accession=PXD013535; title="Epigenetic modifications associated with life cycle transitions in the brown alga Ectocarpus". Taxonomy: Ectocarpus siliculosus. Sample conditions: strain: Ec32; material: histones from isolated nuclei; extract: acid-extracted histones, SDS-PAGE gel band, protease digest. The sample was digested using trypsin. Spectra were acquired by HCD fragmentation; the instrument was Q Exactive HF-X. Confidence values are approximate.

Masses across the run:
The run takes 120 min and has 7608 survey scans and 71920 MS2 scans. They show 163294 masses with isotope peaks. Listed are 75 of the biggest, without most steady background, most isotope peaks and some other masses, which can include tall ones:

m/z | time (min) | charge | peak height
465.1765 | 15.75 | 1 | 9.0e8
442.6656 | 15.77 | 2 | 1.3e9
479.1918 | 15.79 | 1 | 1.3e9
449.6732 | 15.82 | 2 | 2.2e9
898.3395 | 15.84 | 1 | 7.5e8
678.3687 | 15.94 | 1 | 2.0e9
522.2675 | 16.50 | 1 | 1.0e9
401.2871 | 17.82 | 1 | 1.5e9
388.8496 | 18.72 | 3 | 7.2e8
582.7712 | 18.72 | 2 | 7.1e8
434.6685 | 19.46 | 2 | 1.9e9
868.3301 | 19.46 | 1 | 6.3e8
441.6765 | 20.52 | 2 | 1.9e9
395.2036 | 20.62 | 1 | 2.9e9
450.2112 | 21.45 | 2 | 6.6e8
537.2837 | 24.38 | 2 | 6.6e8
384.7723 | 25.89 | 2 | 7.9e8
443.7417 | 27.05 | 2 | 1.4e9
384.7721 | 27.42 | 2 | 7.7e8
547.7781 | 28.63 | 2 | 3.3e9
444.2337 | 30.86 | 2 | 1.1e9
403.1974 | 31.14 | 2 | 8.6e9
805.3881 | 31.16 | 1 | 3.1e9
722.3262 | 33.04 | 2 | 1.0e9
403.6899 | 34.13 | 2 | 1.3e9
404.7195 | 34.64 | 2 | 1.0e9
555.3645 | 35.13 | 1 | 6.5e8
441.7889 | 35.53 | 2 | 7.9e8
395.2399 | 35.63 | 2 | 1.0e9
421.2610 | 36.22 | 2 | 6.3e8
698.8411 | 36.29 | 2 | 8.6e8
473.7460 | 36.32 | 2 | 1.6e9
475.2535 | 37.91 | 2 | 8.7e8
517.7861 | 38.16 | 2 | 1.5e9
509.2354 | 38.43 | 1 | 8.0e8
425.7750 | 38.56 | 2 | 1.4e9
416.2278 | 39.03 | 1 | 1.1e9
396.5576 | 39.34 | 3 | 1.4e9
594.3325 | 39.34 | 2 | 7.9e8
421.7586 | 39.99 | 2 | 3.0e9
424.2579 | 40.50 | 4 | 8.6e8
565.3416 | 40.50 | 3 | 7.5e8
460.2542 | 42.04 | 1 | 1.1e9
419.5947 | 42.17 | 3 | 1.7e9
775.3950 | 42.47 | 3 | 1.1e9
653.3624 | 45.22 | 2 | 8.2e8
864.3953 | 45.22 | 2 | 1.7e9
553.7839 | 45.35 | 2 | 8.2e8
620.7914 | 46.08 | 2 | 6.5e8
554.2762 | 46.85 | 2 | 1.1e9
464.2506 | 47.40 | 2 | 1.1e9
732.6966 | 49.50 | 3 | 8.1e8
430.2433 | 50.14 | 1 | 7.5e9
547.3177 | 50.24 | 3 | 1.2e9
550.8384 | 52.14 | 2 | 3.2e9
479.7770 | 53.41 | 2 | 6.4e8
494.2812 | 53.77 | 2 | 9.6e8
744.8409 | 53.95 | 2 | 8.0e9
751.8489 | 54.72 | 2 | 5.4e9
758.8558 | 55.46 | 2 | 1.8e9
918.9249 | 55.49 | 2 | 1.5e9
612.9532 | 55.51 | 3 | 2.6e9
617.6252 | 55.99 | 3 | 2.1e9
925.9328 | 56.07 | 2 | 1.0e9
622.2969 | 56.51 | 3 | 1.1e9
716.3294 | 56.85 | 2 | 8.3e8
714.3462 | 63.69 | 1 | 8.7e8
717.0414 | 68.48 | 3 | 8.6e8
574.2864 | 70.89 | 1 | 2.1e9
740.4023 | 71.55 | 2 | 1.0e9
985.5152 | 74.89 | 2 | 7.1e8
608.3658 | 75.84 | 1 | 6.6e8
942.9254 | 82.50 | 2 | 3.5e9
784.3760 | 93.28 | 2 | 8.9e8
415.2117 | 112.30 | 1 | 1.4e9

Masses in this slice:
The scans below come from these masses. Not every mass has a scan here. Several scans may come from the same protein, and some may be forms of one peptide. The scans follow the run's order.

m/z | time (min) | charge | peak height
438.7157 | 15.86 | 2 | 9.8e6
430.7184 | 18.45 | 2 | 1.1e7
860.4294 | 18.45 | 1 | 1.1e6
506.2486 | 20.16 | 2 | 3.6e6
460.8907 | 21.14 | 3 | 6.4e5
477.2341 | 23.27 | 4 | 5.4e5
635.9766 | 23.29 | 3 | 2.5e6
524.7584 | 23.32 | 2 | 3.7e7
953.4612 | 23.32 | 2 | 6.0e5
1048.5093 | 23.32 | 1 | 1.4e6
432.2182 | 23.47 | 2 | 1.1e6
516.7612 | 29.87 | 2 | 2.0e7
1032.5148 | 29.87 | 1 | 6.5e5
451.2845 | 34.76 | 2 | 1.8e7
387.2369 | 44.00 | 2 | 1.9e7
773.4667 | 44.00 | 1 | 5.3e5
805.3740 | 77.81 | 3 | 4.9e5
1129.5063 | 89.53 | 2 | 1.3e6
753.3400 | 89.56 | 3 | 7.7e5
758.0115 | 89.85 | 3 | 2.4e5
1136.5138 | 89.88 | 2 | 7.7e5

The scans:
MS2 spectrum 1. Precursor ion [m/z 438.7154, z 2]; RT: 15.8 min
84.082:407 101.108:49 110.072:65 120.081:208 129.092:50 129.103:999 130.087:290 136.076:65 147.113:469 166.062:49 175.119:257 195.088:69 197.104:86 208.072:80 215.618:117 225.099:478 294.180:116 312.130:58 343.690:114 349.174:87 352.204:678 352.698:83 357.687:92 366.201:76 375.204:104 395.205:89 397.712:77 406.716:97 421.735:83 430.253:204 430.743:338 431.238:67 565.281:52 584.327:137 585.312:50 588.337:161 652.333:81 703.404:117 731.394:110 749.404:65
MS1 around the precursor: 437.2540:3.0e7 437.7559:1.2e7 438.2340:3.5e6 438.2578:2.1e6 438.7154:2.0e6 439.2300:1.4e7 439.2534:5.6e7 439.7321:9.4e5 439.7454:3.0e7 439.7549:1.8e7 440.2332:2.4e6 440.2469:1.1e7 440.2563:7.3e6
Peptide candidates:
1) SHSVTAM(+15.99)K: 0.99
From: Ribosomal protein S23, component of cytosolic 80S ribosome and 40S small subunit (Esi_0274_0035, D7FUM9)
Ion assignments:
129.103 → y1-H2O
225.099 → b2
147.113 → y1
84.082 → imm K-NH3
130.087 → y1-NH3
588.337 → y6-CH4SO
406.716 → parent-CH4SO 2+
395.205 → y7 2+
197.104 → a2
652.333 → y6
110.072 → imm H
312.130 → b3
565.281 → b6-H2O
101.108 → imm K

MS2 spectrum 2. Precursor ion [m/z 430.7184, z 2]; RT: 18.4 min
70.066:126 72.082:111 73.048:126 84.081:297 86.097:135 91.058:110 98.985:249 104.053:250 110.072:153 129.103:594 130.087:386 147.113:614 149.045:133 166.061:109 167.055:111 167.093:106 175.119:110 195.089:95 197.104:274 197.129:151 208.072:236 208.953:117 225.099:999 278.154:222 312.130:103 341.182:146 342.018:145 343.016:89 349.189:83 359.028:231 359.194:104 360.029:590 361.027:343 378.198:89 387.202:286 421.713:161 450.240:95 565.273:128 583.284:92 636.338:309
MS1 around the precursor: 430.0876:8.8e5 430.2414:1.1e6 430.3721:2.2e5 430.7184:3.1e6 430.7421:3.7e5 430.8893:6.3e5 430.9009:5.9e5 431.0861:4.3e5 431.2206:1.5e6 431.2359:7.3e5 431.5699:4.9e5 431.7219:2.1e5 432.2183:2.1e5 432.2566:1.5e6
Against scan 1, this peptide measures about 15.99 Da lighter. Recurring here: scan 1's b2, b3 and y1. Moved by the same mass, divided by the ion's charge: scan 1's y6 to 636.338, y7 2+ to 387.202.
Peptide candidates:
1) SHSVTAMK: 0.99
From: Ribosomal protein S23, component of cytosolic 80S ribosome and 40S small subunit (Esi_0274_0035, D7FUM9)
Ion assignments:
225.099 → b2
147.113 → y1
129.103 → y1-H2O
130.087 → y1-NH3
636.338 → y6
84.081 → imm K-NH3
387.202 → y7 2+
197.104 → a2
104.053 → imm M
278.154 → y2
421.713 → parent-H2O 2+
110.072 → imm H
565.273 → b6-H2O
72.082 → imm V
359.194 → internal SVTA
312.130 → b3
450.240 → y4
583.284 → b6
378.198 → y7-H2O 2+
349.189 → y3

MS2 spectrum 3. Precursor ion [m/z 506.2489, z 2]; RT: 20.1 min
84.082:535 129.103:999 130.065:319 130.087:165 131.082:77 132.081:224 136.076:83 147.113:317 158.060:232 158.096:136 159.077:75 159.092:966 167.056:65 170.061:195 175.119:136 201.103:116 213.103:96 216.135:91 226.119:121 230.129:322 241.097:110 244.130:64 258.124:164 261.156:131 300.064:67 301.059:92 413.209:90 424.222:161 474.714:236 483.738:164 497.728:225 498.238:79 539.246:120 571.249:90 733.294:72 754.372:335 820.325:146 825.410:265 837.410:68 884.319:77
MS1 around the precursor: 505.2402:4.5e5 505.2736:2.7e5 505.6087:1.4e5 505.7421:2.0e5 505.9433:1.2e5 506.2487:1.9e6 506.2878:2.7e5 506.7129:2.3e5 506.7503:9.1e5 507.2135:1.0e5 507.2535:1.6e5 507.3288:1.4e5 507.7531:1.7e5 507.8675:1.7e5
Peptide candidates:
1) WASKDYNK: 0.99
From: Ribosomal protein S23, component of cytosolic 80S ribosome and 40S small subunit (Esi_0274_0035, D7FUM9)
Ion assignments:
129.103 → y1-H2O
159.092 → imm W
84.082 → imm K-NH3
754.372 → y6
230.129 → a2
147.113 → y1
825.410 → y7
130.087 → y1-NH3
258.124 → b2
424.222 → y3
261.156 → y2
539.246 → y4
216.135 → internal SK
571.249 → b5-NH3
413.209 → y7 2+
136.076 → imm Y
131.082 → internal AS-CO
159.077 → internal AS
244.130 → y2-NH3

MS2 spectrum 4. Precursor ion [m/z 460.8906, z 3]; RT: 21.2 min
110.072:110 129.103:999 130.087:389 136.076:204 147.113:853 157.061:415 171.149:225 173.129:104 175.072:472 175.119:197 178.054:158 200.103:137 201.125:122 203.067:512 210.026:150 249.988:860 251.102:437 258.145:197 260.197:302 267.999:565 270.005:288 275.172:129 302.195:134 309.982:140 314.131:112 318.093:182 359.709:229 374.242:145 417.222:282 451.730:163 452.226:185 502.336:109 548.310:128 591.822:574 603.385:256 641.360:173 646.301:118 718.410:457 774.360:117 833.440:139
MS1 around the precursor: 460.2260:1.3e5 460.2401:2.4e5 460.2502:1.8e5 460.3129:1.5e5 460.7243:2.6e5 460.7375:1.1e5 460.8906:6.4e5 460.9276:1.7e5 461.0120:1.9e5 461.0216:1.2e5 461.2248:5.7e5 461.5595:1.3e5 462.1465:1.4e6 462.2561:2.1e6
Peptide candidates:
1) DYNKSHSVTAMK: 0.60
From: Ribosomal protein S23, component of cytosolic 80S ribosome and 40S small subunit (Esi_0274_0035, D7FUM9), if the peptide is right
Ion assignments:
129.103 → y1-H2O
147.113 → y1
251.102 → a2
130.087 → y1-NH3
136.076 → imm Y
110.072 → imm H

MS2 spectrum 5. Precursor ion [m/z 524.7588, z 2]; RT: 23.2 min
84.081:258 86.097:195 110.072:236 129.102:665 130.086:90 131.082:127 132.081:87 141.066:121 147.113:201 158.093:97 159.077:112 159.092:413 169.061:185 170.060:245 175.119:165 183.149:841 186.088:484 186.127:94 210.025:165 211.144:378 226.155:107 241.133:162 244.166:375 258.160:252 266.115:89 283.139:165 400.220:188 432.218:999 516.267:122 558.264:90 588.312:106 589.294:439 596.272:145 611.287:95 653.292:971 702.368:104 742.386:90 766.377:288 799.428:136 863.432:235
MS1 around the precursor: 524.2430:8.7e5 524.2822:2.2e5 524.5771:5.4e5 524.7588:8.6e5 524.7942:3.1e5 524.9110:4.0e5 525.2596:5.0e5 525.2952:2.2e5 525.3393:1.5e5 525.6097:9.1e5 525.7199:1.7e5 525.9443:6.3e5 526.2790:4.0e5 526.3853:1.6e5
Peptide candidates:
1) ANPLGGSSM(+15.99)AK: 0.99
From: Ribosomal protein S23, component of cytosolic 80S ribosome and 40S small subunit (Esi_0274_0035, D7FUM9)
Ion assignments:
432.218 → y9 2+
653.292 → y7
183.149 → internal PL-CO
129.102 → y1-H2O
186.088 → b2
589.294 → y7-CH4SO
211.144 → internal PL
766.377 → y8
84.081 → imm K-NH3
863.432 → y9
147.113 → y1
86.097 → imm L/I
400.220 → y9-CH4SO 2+
169.061 → b2-NH3
283.139 → b3
596.272 → y6
799.428 → y9-CH4SO
158.093 → a2
130.086 → y1-NH3
266.115 → b3-NH3

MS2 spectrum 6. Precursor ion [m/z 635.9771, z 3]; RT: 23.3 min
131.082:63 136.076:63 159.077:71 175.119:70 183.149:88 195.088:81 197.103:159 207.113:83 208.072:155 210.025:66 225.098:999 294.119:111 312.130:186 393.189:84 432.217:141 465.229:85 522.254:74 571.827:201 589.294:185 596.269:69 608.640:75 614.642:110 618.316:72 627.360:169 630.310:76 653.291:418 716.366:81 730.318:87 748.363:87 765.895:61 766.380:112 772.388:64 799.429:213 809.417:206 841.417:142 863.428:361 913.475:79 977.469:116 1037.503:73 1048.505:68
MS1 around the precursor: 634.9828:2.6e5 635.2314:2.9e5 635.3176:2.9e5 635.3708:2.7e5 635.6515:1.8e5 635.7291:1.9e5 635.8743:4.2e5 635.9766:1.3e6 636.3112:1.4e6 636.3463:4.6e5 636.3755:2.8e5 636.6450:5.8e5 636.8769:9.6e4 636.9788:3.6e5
Compared with scan 5, this peptide measures about 857.41 Da heavier. Shared peaks include scan 5's y6, y7, y8, y9 and y9 2+.
Peptide candidates:
1) SHSVTAM(+15.99)KANPLGGSSM(+15.99)AK: 0.99
From: Ribosomal protein S23, component of cytosolic 80S ribosome and 40S small subunit (Esi_0274_0035, D7FUM9)
Ion assignments:
225.098 → b2
653.291 → y7
863.428 → y9
799.429 → y9-CH4SO
809.417 → y17-CH4SO 2+
312.130 → b3
589.294 → y7-CH4SO
197.103 → a2
841.417 → y17 2+
432.217 → y9 2+
977.469 → y10
766.380 → y8
294.119 → b3-H2O
614.642 → parent-CH4SO 3+
748.363 → y15 2+
730.318 → b7
465.229 → b9 2+
393.189 → b4-H2O
716.366 → y15-CH4SO 2+
913.475 → y10-CH4SO
522.254 → b10 2+
618.316 → b12-H2O 2+
596.269 → y6
1048.505 → y11

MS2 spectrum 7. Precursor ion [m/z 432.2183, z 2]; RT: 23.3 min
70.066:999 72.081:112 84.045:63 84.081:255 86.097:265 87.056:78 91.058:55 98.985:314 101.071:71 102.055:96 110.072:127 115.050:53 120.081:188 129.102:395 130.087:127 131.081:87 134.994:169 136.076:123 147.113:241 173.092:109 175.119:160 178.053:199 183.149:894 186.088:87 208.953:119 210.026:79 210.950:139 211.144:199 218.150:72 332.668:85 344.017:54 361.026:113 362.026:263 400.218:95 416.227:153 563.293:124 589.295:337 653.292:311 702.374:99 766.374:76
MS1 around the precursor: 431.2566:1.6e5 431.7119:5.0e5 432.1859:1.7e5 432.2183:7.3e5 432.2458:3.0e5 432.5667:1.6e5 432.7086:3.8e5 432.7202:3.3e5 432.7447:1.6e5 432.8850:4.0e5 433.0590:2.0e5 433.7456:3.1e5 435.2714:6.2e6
Relative to scan 5, the neutral mass is about 185.08 Da lighter. Shared peaks include scan 5's y1, y7 and y8.
Peptide candidates:
1) PLGGSSM(+15.99)AK: 0.99
From: Ribosomal protein S23, component of cytosolic 80S ribosome and 40S small subunit (Esi_0274_0035, D7FUM9)
Ion assignments:
70.066 → imm P
183.149 → a2
129.102 → y1-H2O
589.295 → y7-CH4SO
653.292 → y7
86.097 → imm L/I
84.081 → imm K-NH3
147.113 → y1
211.144 → b2
130.087 → y1-NH3
702.374 → y8-CH4SO
400.218 → parent-CH4SO 2+
87.056 → internal GG-CO
766.374 → y8
218.150 → y2
115.050 → internal GG

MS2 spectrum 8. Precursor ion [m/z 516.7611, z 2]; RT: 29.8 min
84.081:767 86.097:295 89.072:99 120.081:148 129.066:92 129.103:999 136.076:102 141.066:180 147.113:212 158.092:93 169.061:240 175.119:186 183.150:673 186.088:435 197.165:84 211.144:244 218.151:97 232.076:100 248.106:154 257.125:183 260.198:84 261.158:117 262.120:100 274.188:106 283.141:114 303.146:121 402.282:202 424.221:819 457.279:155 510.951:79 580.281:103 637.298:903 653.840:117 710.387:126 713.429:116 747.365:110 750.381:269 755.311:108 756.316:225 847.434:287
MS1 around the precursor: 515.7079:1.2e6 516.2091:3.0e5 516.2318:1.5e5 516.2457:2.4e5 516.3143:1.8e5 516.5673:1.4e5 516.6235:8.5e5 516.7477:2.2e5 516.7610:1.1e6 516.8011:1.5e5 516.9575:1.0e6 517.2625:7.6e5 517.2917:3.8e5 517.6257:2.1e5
Relative to scan 5, this peptide measures about 16.00 Da lighter. Shared peaks include scan 5's b2, b3 and y1. Shifted by that mass, divided by the ion's charge: that scan's y6 to 580.281, y7 to 637.298, y8 to 750.381, y9 to 847.434, y9 2+ to 424.221.
Peptide candidates:
1) ANPLGGSSMAK: 0.99
From: Ribosomal protein S23, component of cytosolic 80S ribosome and 40S small subunit (Esi_0274_0035, D7FUM9)
Ion assignments:
129.103 → y1-H2O
637.298 → y7
424.221 → y9 2+
84.081 → imm K-NH3
183.150 → internal PL-CO
186.088 → b2
86.097 → imm L/I
847.434 → y9
750.381 → y8
211.144 → internal PL
169.061 → b2-NH3
147.113 → y1
283.141 → b3
580.281 → y6
218.151 → y2
158.092 → a2

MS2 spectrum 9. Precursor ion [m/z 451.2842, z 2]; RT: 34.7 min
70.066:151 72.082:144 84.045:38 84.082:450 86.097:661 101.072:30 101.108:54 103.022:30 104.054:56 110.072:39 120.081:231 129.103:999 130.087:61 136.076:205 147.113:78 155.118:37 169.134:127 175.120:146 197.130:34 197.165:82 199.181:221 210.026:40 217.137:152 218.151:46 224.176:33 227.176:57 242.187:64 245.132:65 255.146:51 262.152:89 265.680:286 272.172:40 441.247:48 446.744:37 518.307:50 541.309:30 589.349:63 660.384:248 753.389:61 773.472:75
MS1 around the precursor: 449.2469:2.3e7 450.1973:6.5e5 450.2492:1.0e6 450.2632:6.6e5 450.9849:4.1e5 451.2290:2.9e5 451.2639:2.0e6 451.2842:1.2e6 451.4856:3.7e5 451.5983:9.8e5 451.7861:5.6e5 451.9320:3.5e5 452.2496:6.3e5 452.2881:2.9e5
Peptide candidates:
1) KLAAFVPR: 0.99
From: Ribosomal protein S23, component of cytosolic 80S ribosome and 40S small subunit (Esi_0274_0035, D7FUM9)
Ion assignments:
86.097 → imm L/I
84.082 → imm K-NH3
660.384 → y6
120.081 → imm F
70.066 → imm P
175.120 → y1
72.082 → imm V
773.472 → y7
242.187 → b2
589.349 → y5
101.108 → a1
255.146 → y2-NH3
518.307 → y4
272.172 → y2
224.176 → b2-H2O

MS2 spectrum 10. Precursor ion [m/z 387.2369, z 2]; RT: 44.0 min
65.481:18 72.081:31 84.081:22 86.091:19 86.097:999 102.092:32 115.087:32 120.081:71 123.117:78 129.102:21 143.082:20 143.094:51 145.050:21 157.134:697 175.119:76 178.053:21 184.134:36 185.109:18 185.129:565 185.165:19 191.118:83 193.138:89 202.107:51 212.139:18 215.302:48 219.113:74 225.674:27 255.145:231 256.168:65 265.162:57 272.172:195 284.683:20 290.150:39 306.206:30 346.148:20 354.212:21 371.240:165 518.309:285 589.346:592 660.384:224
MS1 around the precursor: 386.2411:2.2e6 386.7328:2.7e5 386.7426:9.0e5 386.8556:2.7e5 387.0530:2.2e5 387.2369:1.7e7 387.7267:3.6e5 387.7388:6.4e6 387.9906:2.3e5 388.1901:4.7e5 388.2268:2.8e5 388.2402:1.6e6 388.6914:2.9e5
Relative to scan 9, the neutral mass is about 128.09 Da lighter. Shared peaks include scan 9's y1, y2, y4, y5 and y6.
Peptide candidates:
1) LAAFVPR: 0.99
From: Ribosomal protein S23, component of cytosolic 80S ribosome and 40S small subunit (Esi_0274_0035, D7FUM9)
Ion assignments:
86.097 → imm L/I
157.134 → a2
589.346 → y5
185.129 → b2
518.309 → y4
255.145 → y2-NH3
660.384 → y6
272.172 → y2
371.240 → y3
191.118 → internal AF-CO
175.119 → y1
219.113 → internal AF
120.081 → imm F
256.168 → b3
290.150 → internal AAF
115.087 → internal AA-CO
72.081 → imm V
354.212 → y3-NH3
143.082 → internal AA

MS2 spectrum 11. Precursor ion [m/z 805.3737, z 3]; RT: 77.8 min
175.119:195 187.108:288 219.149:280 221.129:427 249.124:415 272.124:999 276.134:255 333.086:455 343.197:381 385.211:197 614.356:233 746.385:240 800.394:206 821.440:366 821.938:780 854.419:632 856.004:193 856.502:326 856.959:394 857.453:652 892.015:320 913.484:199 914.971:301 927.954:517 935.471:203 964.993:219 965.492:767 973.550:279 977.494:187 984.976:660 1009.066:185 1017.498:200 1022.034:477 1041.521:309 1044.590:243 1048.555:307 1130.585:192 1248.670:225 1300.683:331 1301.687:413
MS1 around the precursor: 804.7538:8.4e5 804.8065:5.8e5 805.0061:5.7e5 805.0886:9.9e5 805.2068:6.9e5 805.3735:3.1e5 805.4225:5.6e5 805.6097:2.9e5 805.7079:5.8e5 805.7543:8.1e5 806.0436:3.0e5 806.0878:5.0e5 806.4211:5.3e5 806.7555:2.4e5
Peptide candidates:
1) DGC(+57.02)LNFTDENDEVLISGFGRR: 0.90
From: Ribosomal protein S23, component of cytosolic 80S ribosome and 40S small subunit (Esi_0274_0035, D7FUM9)
Ion assignments:
984.976 → y17 2+
854.419 → y15 2+
927.954 → y16 2+
333.086 → b3
1041.521 → y18 2+
746.385 → y13 2+
1248.670 → y11
175.119 → y1

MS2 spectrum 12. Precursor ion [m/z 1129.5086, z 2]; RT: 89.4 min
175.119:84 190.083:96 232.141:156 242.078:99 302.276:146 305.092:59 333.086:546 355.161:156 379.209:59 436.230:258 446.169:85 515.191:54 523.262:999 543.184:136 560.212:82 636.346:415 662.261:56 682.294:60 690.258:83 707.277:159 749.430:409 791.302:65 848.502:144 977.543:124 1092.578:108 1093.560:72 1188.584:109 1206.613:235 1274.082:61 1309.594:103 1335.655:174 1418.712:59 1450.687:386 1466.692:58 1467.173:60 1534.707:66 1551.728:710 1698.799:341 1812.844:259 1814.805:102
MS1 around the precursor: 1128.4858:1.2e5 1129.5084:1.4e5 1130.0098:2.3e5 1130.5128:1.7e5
Relative to scan 11, this peptide measures about 156.10 Da lighter. Recurring here: scan 11's b3 and y1. Shifted by that mass: that scan's y11 to 1092.578 (y10 here).
Peptide candidates:
1) DGC(+57.02)LNFTDENDEVLISGFGR: 0.99
From: Ribosomal protein S23, component of cytosolic 80S ribosome and 40S small subunit (Esi_0274_0035, D7FUM9)
Ion assignments:
523.262 → y5
1551.728 → y14
333.086 → b3
636.346 → y6
749.430 → y7
1450.687 → y13
1698.799 → y15
1812.844 → y16
436.230 → y4
1206.613 → y11
1335.655 → y12
707.277 → b6
232.141 → y2
848.502 → y8
543.184 → b5-NH3
977.543 → y9
1092.578 → y10
446.169 → b4
175.119 → y1
690.258 → b6-NH3
560.212 → b5
1534.707 → y14-NH3
791.302 → b7-NH3
305.092 → a3
379.209 → y3

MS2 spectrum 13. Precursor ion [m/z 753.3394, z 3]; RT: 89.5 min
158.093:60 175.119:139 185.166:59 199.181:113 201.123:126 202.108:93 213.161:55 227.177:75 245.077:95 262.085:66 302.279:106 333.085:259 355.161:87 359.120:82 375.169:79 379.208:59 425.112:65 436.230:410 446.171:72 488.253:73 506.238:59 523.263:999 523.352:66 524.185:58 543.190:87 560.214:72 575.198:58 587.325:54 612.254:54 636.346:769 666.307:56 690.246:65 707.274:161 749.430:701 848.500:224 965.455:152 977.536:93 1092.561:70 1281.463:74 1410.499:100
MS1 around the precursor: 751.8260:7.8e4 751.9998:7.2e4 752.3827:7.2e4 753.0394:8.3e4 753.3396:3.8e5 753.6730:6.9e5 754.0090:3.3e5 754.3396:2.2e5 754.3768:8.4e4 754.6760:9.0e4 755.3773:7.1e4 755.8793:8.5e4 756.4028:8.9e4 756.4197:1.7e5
The same neutral mass as scan 12, at another charge and at about the same time. Recurring here: scan 12's y3, y4, y5, y6, y7, y8, y9 and y10.
Peptide candidates:
1) DGC(+57.02)LNFTDENDEVLISGFGR: 0.99
From: Ribosomal protein S23, component of cytosolic 80S ribosome and 40S small subunit (Esi_0274_0035, D7FUM9)
Ion assignments:
523.263 → y5
636.346 → y6
749.430 → y7
436.230 → y4
333.085 → b3
848.500 → y8
707.274 → b6
175.119 → y1
201.123 → internal IS
199.181 → internal LI-CO
1410.499 → b12
245.077 → internal DE
977.536 → y9
543.190 → b5-NH3
359.120 → internal DEN
227.177 → internal LI
1281.463 → b11
446.171 → b4
560.214 → b5
1092.561 → y10
690.246 → b6-NH3
158.093 → y1-NH3
506.238 → y5-NH3
185.166 → internal VL-CO
379.208 → y3
213.161 → internal VL

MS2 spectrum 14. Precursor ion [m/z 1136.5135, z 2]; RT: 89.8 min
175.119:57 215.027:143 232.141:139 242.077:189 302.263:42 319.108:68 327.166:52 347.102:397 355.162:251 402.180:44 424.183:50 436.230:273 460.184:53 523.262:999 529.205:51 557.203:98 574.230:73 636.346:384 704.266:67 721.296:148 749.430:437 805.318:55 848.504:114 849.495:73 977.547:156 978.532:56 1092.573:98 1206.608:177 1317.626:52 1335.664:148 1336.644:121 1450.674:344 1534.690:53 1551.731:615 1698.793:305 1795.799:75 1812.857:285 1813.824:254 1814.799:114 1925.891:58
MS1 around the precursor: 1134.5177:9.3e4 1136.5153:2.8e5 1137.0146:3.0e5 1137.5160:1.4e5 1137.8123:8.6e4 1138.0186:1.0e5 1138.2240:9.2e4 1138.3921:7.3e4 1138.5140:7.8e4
Compared with scan 12, the neutral mass is about 14.01 Da heavier. Recurring here: that scan's y9, y10, y11, y12, y13, y14, y15 and y16. Shifted by that mass: that scan's b3 to 347.102, b4 to 460.184, b5 to 574.230, b6 to 721.296.
Peptide candidates:
1) DGC(+71.04)LNFTDENDEVLISGFGR: 0.70
From: Ribosomal protein S23, component of cytosolic 80S ribosome and 40S small subunit (Esi_0274_0035, D7FUM9), if the peptide is right
Ion assignments:
523.262 → y5
1551.731 → y14
749.430 → y7
347.102 → b3
636.346 → y6
1450.674 → y13
1698.793 → y15
1812.857 → y16
436.230 → y4
1206.608 → y11
977.547 → y9
721.296 → b6
1335.664 → y12
232.141 → y2
848.504 → y8
1092.573 → y10
557.203 → b5-NH3
1795.799 → y16-NH3
574.230 → b5
319.108 → a3
704.266 → b6-NH3
175.119 → y1
805.318 → b7-NH3
460.184 → b4
1534.690 → y14-NH3
1317.626 → y12-H2O
402.180 → internal C(+71.04)LN

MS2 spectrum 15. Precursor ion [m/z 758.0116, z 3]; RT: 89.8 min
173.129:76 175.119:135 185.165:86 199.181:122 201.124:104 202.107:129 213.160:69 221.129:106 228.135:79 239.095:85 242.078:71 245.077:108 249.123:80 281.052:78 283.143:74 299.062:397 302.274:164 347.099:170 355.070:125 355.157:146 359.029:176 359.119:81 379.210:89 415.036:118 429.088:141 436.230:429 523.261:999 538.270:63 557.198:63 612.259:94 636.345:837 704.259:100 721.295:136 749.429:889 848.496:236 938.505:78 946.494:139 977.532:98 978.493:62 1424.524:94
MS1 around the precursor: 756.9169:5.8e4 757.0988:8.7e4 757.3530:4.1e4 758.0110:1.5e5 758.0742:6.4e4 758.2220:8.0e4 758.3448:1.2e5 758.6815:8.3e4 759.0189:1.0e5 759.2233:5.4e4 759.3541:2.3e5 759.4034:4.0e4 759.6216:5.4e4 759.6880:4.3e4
Against scan 12, the neutral mass is about 14.01 Da heavier. Shared peaks include that scan's y1, y3, y4, y5, y6, y7, y8 and y9. Moved by the same mass: that scan's b3 to 347.099, b6 to 721.295.
Peptide candidates:
1) DGC(+71.04)LNFTDENDEVLISGFGR: 0.70
From: Ribosomal protein S23, component of cytosolic 80S ribosome and 40S small subunit (Esi_0274_0035, D7FUM9), if the peptide is right
Ion assignments:
523.261 → y5
749.429 → y7
636.345 → y6
436.230 → y4
848.496 → y8
347.099 → b3
721.295 → b6
175.119 → y1
245.077 → internal DE
221.129 → internal FT-CO
201.124 → internal IS
977.532 → y9
1424.524 → b12
379.210 → y3
185.165 → internal VL-CO
359.119 → internal DEN
249.123 → internal FT
228.135 → internal LN
173.129 → internal IS-CO
213.160 → internal VL
538.270 → y10-NH3 2+
557.198 → b5-NH3

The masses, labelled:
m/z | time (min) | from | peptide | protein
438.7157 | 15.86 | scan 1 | SHSVTAM(+15.99)K | Ribosomal protein S23, component of cytosolic 80S ribosome and 40S small subunit (D7FUM9)
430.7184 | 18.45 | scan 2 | SHSVTAMK | Ribosomal protein S23, component of cytosolic 80S ribosome and 40S small subunit (D7FUM9)
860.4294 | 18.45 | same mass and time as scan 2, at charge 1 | SHSVTAMK | Ribosomal protein S23, component of cytosolic 80S ribosome and 40S small subunit (D7FUM9)
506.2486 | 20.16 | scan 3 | WASKDYNK | Ribosomal protein S23, component of cytosolic 80S ribosome and 40S small subunit (D7FUM9)
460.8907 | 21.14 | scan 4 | DYNKSHSVTAMK (uncertain) | Ribosomal protein S23, component of cytosolic 80S ribosome and 40S small subunit (D7FUM9), if the peptide is right
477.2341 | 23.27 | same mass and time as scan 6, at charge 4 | SHSVTAM(+15.99)KANPLGGSSM(+15.99)AK | Ribosomal protein S23, component of cytosolic 80S ribosome and 40S small subunit (D7FUM9)
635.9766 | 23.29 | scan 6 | SHSVTAM(+15.99)KANPLGGSSM(+15.99)AK | Ribosomal protein S23, component of cytosolic 80S ribosome and 40S small subunit (D7FUM9)
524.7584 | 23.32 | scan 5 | ANPLGGSSM(+15.99)AK | Ribosomal protein S23, component of cytosolic 80S ribosome and 40S small subunit (D7FUM9)
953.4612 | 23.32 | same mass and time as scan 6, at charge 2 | SHSVTAM(+15.99)KANPLGGSSM(+15.99)AK | Ribosomal protein S23, component of cytosolic 80S ribosome and 40S small subunit (D7FUM9)
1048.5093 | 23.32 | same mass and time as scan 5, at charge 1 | ANPLGGSSM(+15.99)AK | Ribosomal protein S23, component of cytosolic 80S ribosome and 40S small subunit (D7FUM9)
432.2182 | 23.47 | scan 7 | PLGGSSM(+15.99)AK | Ribosomal protein S23, component of cytosolic 80S ribosome and 40S small subunit (D7FUM9)
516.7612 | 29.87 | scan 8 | ANPLGGSSMAK | Ribosomal protein S23, component of cytosolic 80S ribosome and 40S small subunit (D7FUM9)
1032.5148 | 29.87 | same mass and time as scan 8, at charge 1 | ANPLGGSSMAK | Ribosomal protein S23, component of cytosolic 80S ribosome and 40S small subunit (D7FUM9)
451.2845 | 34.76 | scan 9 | KLAAFVPR | Ribosomal protein S23, component of cytosolic 80S ribosome and 40S small subunit (D7FUM9)
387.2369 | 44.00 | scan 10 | LAAFVPR | Ribosomal protein S23, component of cytosolic 80S ribosome and 40S small subunit (D7FUM9)
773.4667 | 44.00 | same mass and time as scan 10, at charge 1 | LAAFVPR | Ribosomal protein S23, component of cytosolic 80S ribosome and 40S small subunit (D7FUM9)
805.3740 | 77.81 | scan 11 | DGC(+57.02)LNFTDENDEVLISGFGRR | Ribosomal protein S23, component of cytosolic 80S ribosome and 40S small subunit (D7FUM9)
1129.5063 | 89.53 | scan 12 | DGC(+57.02)LNFTDENDEVLISGFGR | Ribosomal protein S23, component of cytosolic 80S ribosome and 40S small subunit (D7FUM9)
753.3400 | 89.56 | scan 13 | DGC(+57.02)LNFTDENDEVLISGFGR | Ribosomal protein S23, component of cytosolic 80S ribosome and 40S small subunit (D7FUM9)
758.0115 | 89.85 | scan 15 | DGC(+71.04)LNFTDENDEVLISGFGR (uncertain) | Ribosomal protein S23, component of cytosolic 80S ribosome and 40S small subunit (D7FUM9), if the peptide is right
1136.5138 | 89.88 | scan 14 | DGC(+71.04)LNFTDENDEVLISGFGR (uncertain) | Ribosomal protein S23, component of cytosolic 80S ribosome and 40S small subunit (D7FUM9), if the peptide is right

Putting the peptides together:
- Scans 1, 2, 3, 5, 6, 7, 8, 9, 10, 11, 12 and 13: 9 peptides of Ribosomal protein S23, component of cytosolic 80S ribosome and 40S small subunit (Esi_0274_0035, D7FUM9). These scans cover residues 85-111 and 143-171 of its 206 residues. Scans 4, 14 and 15 may belong here too.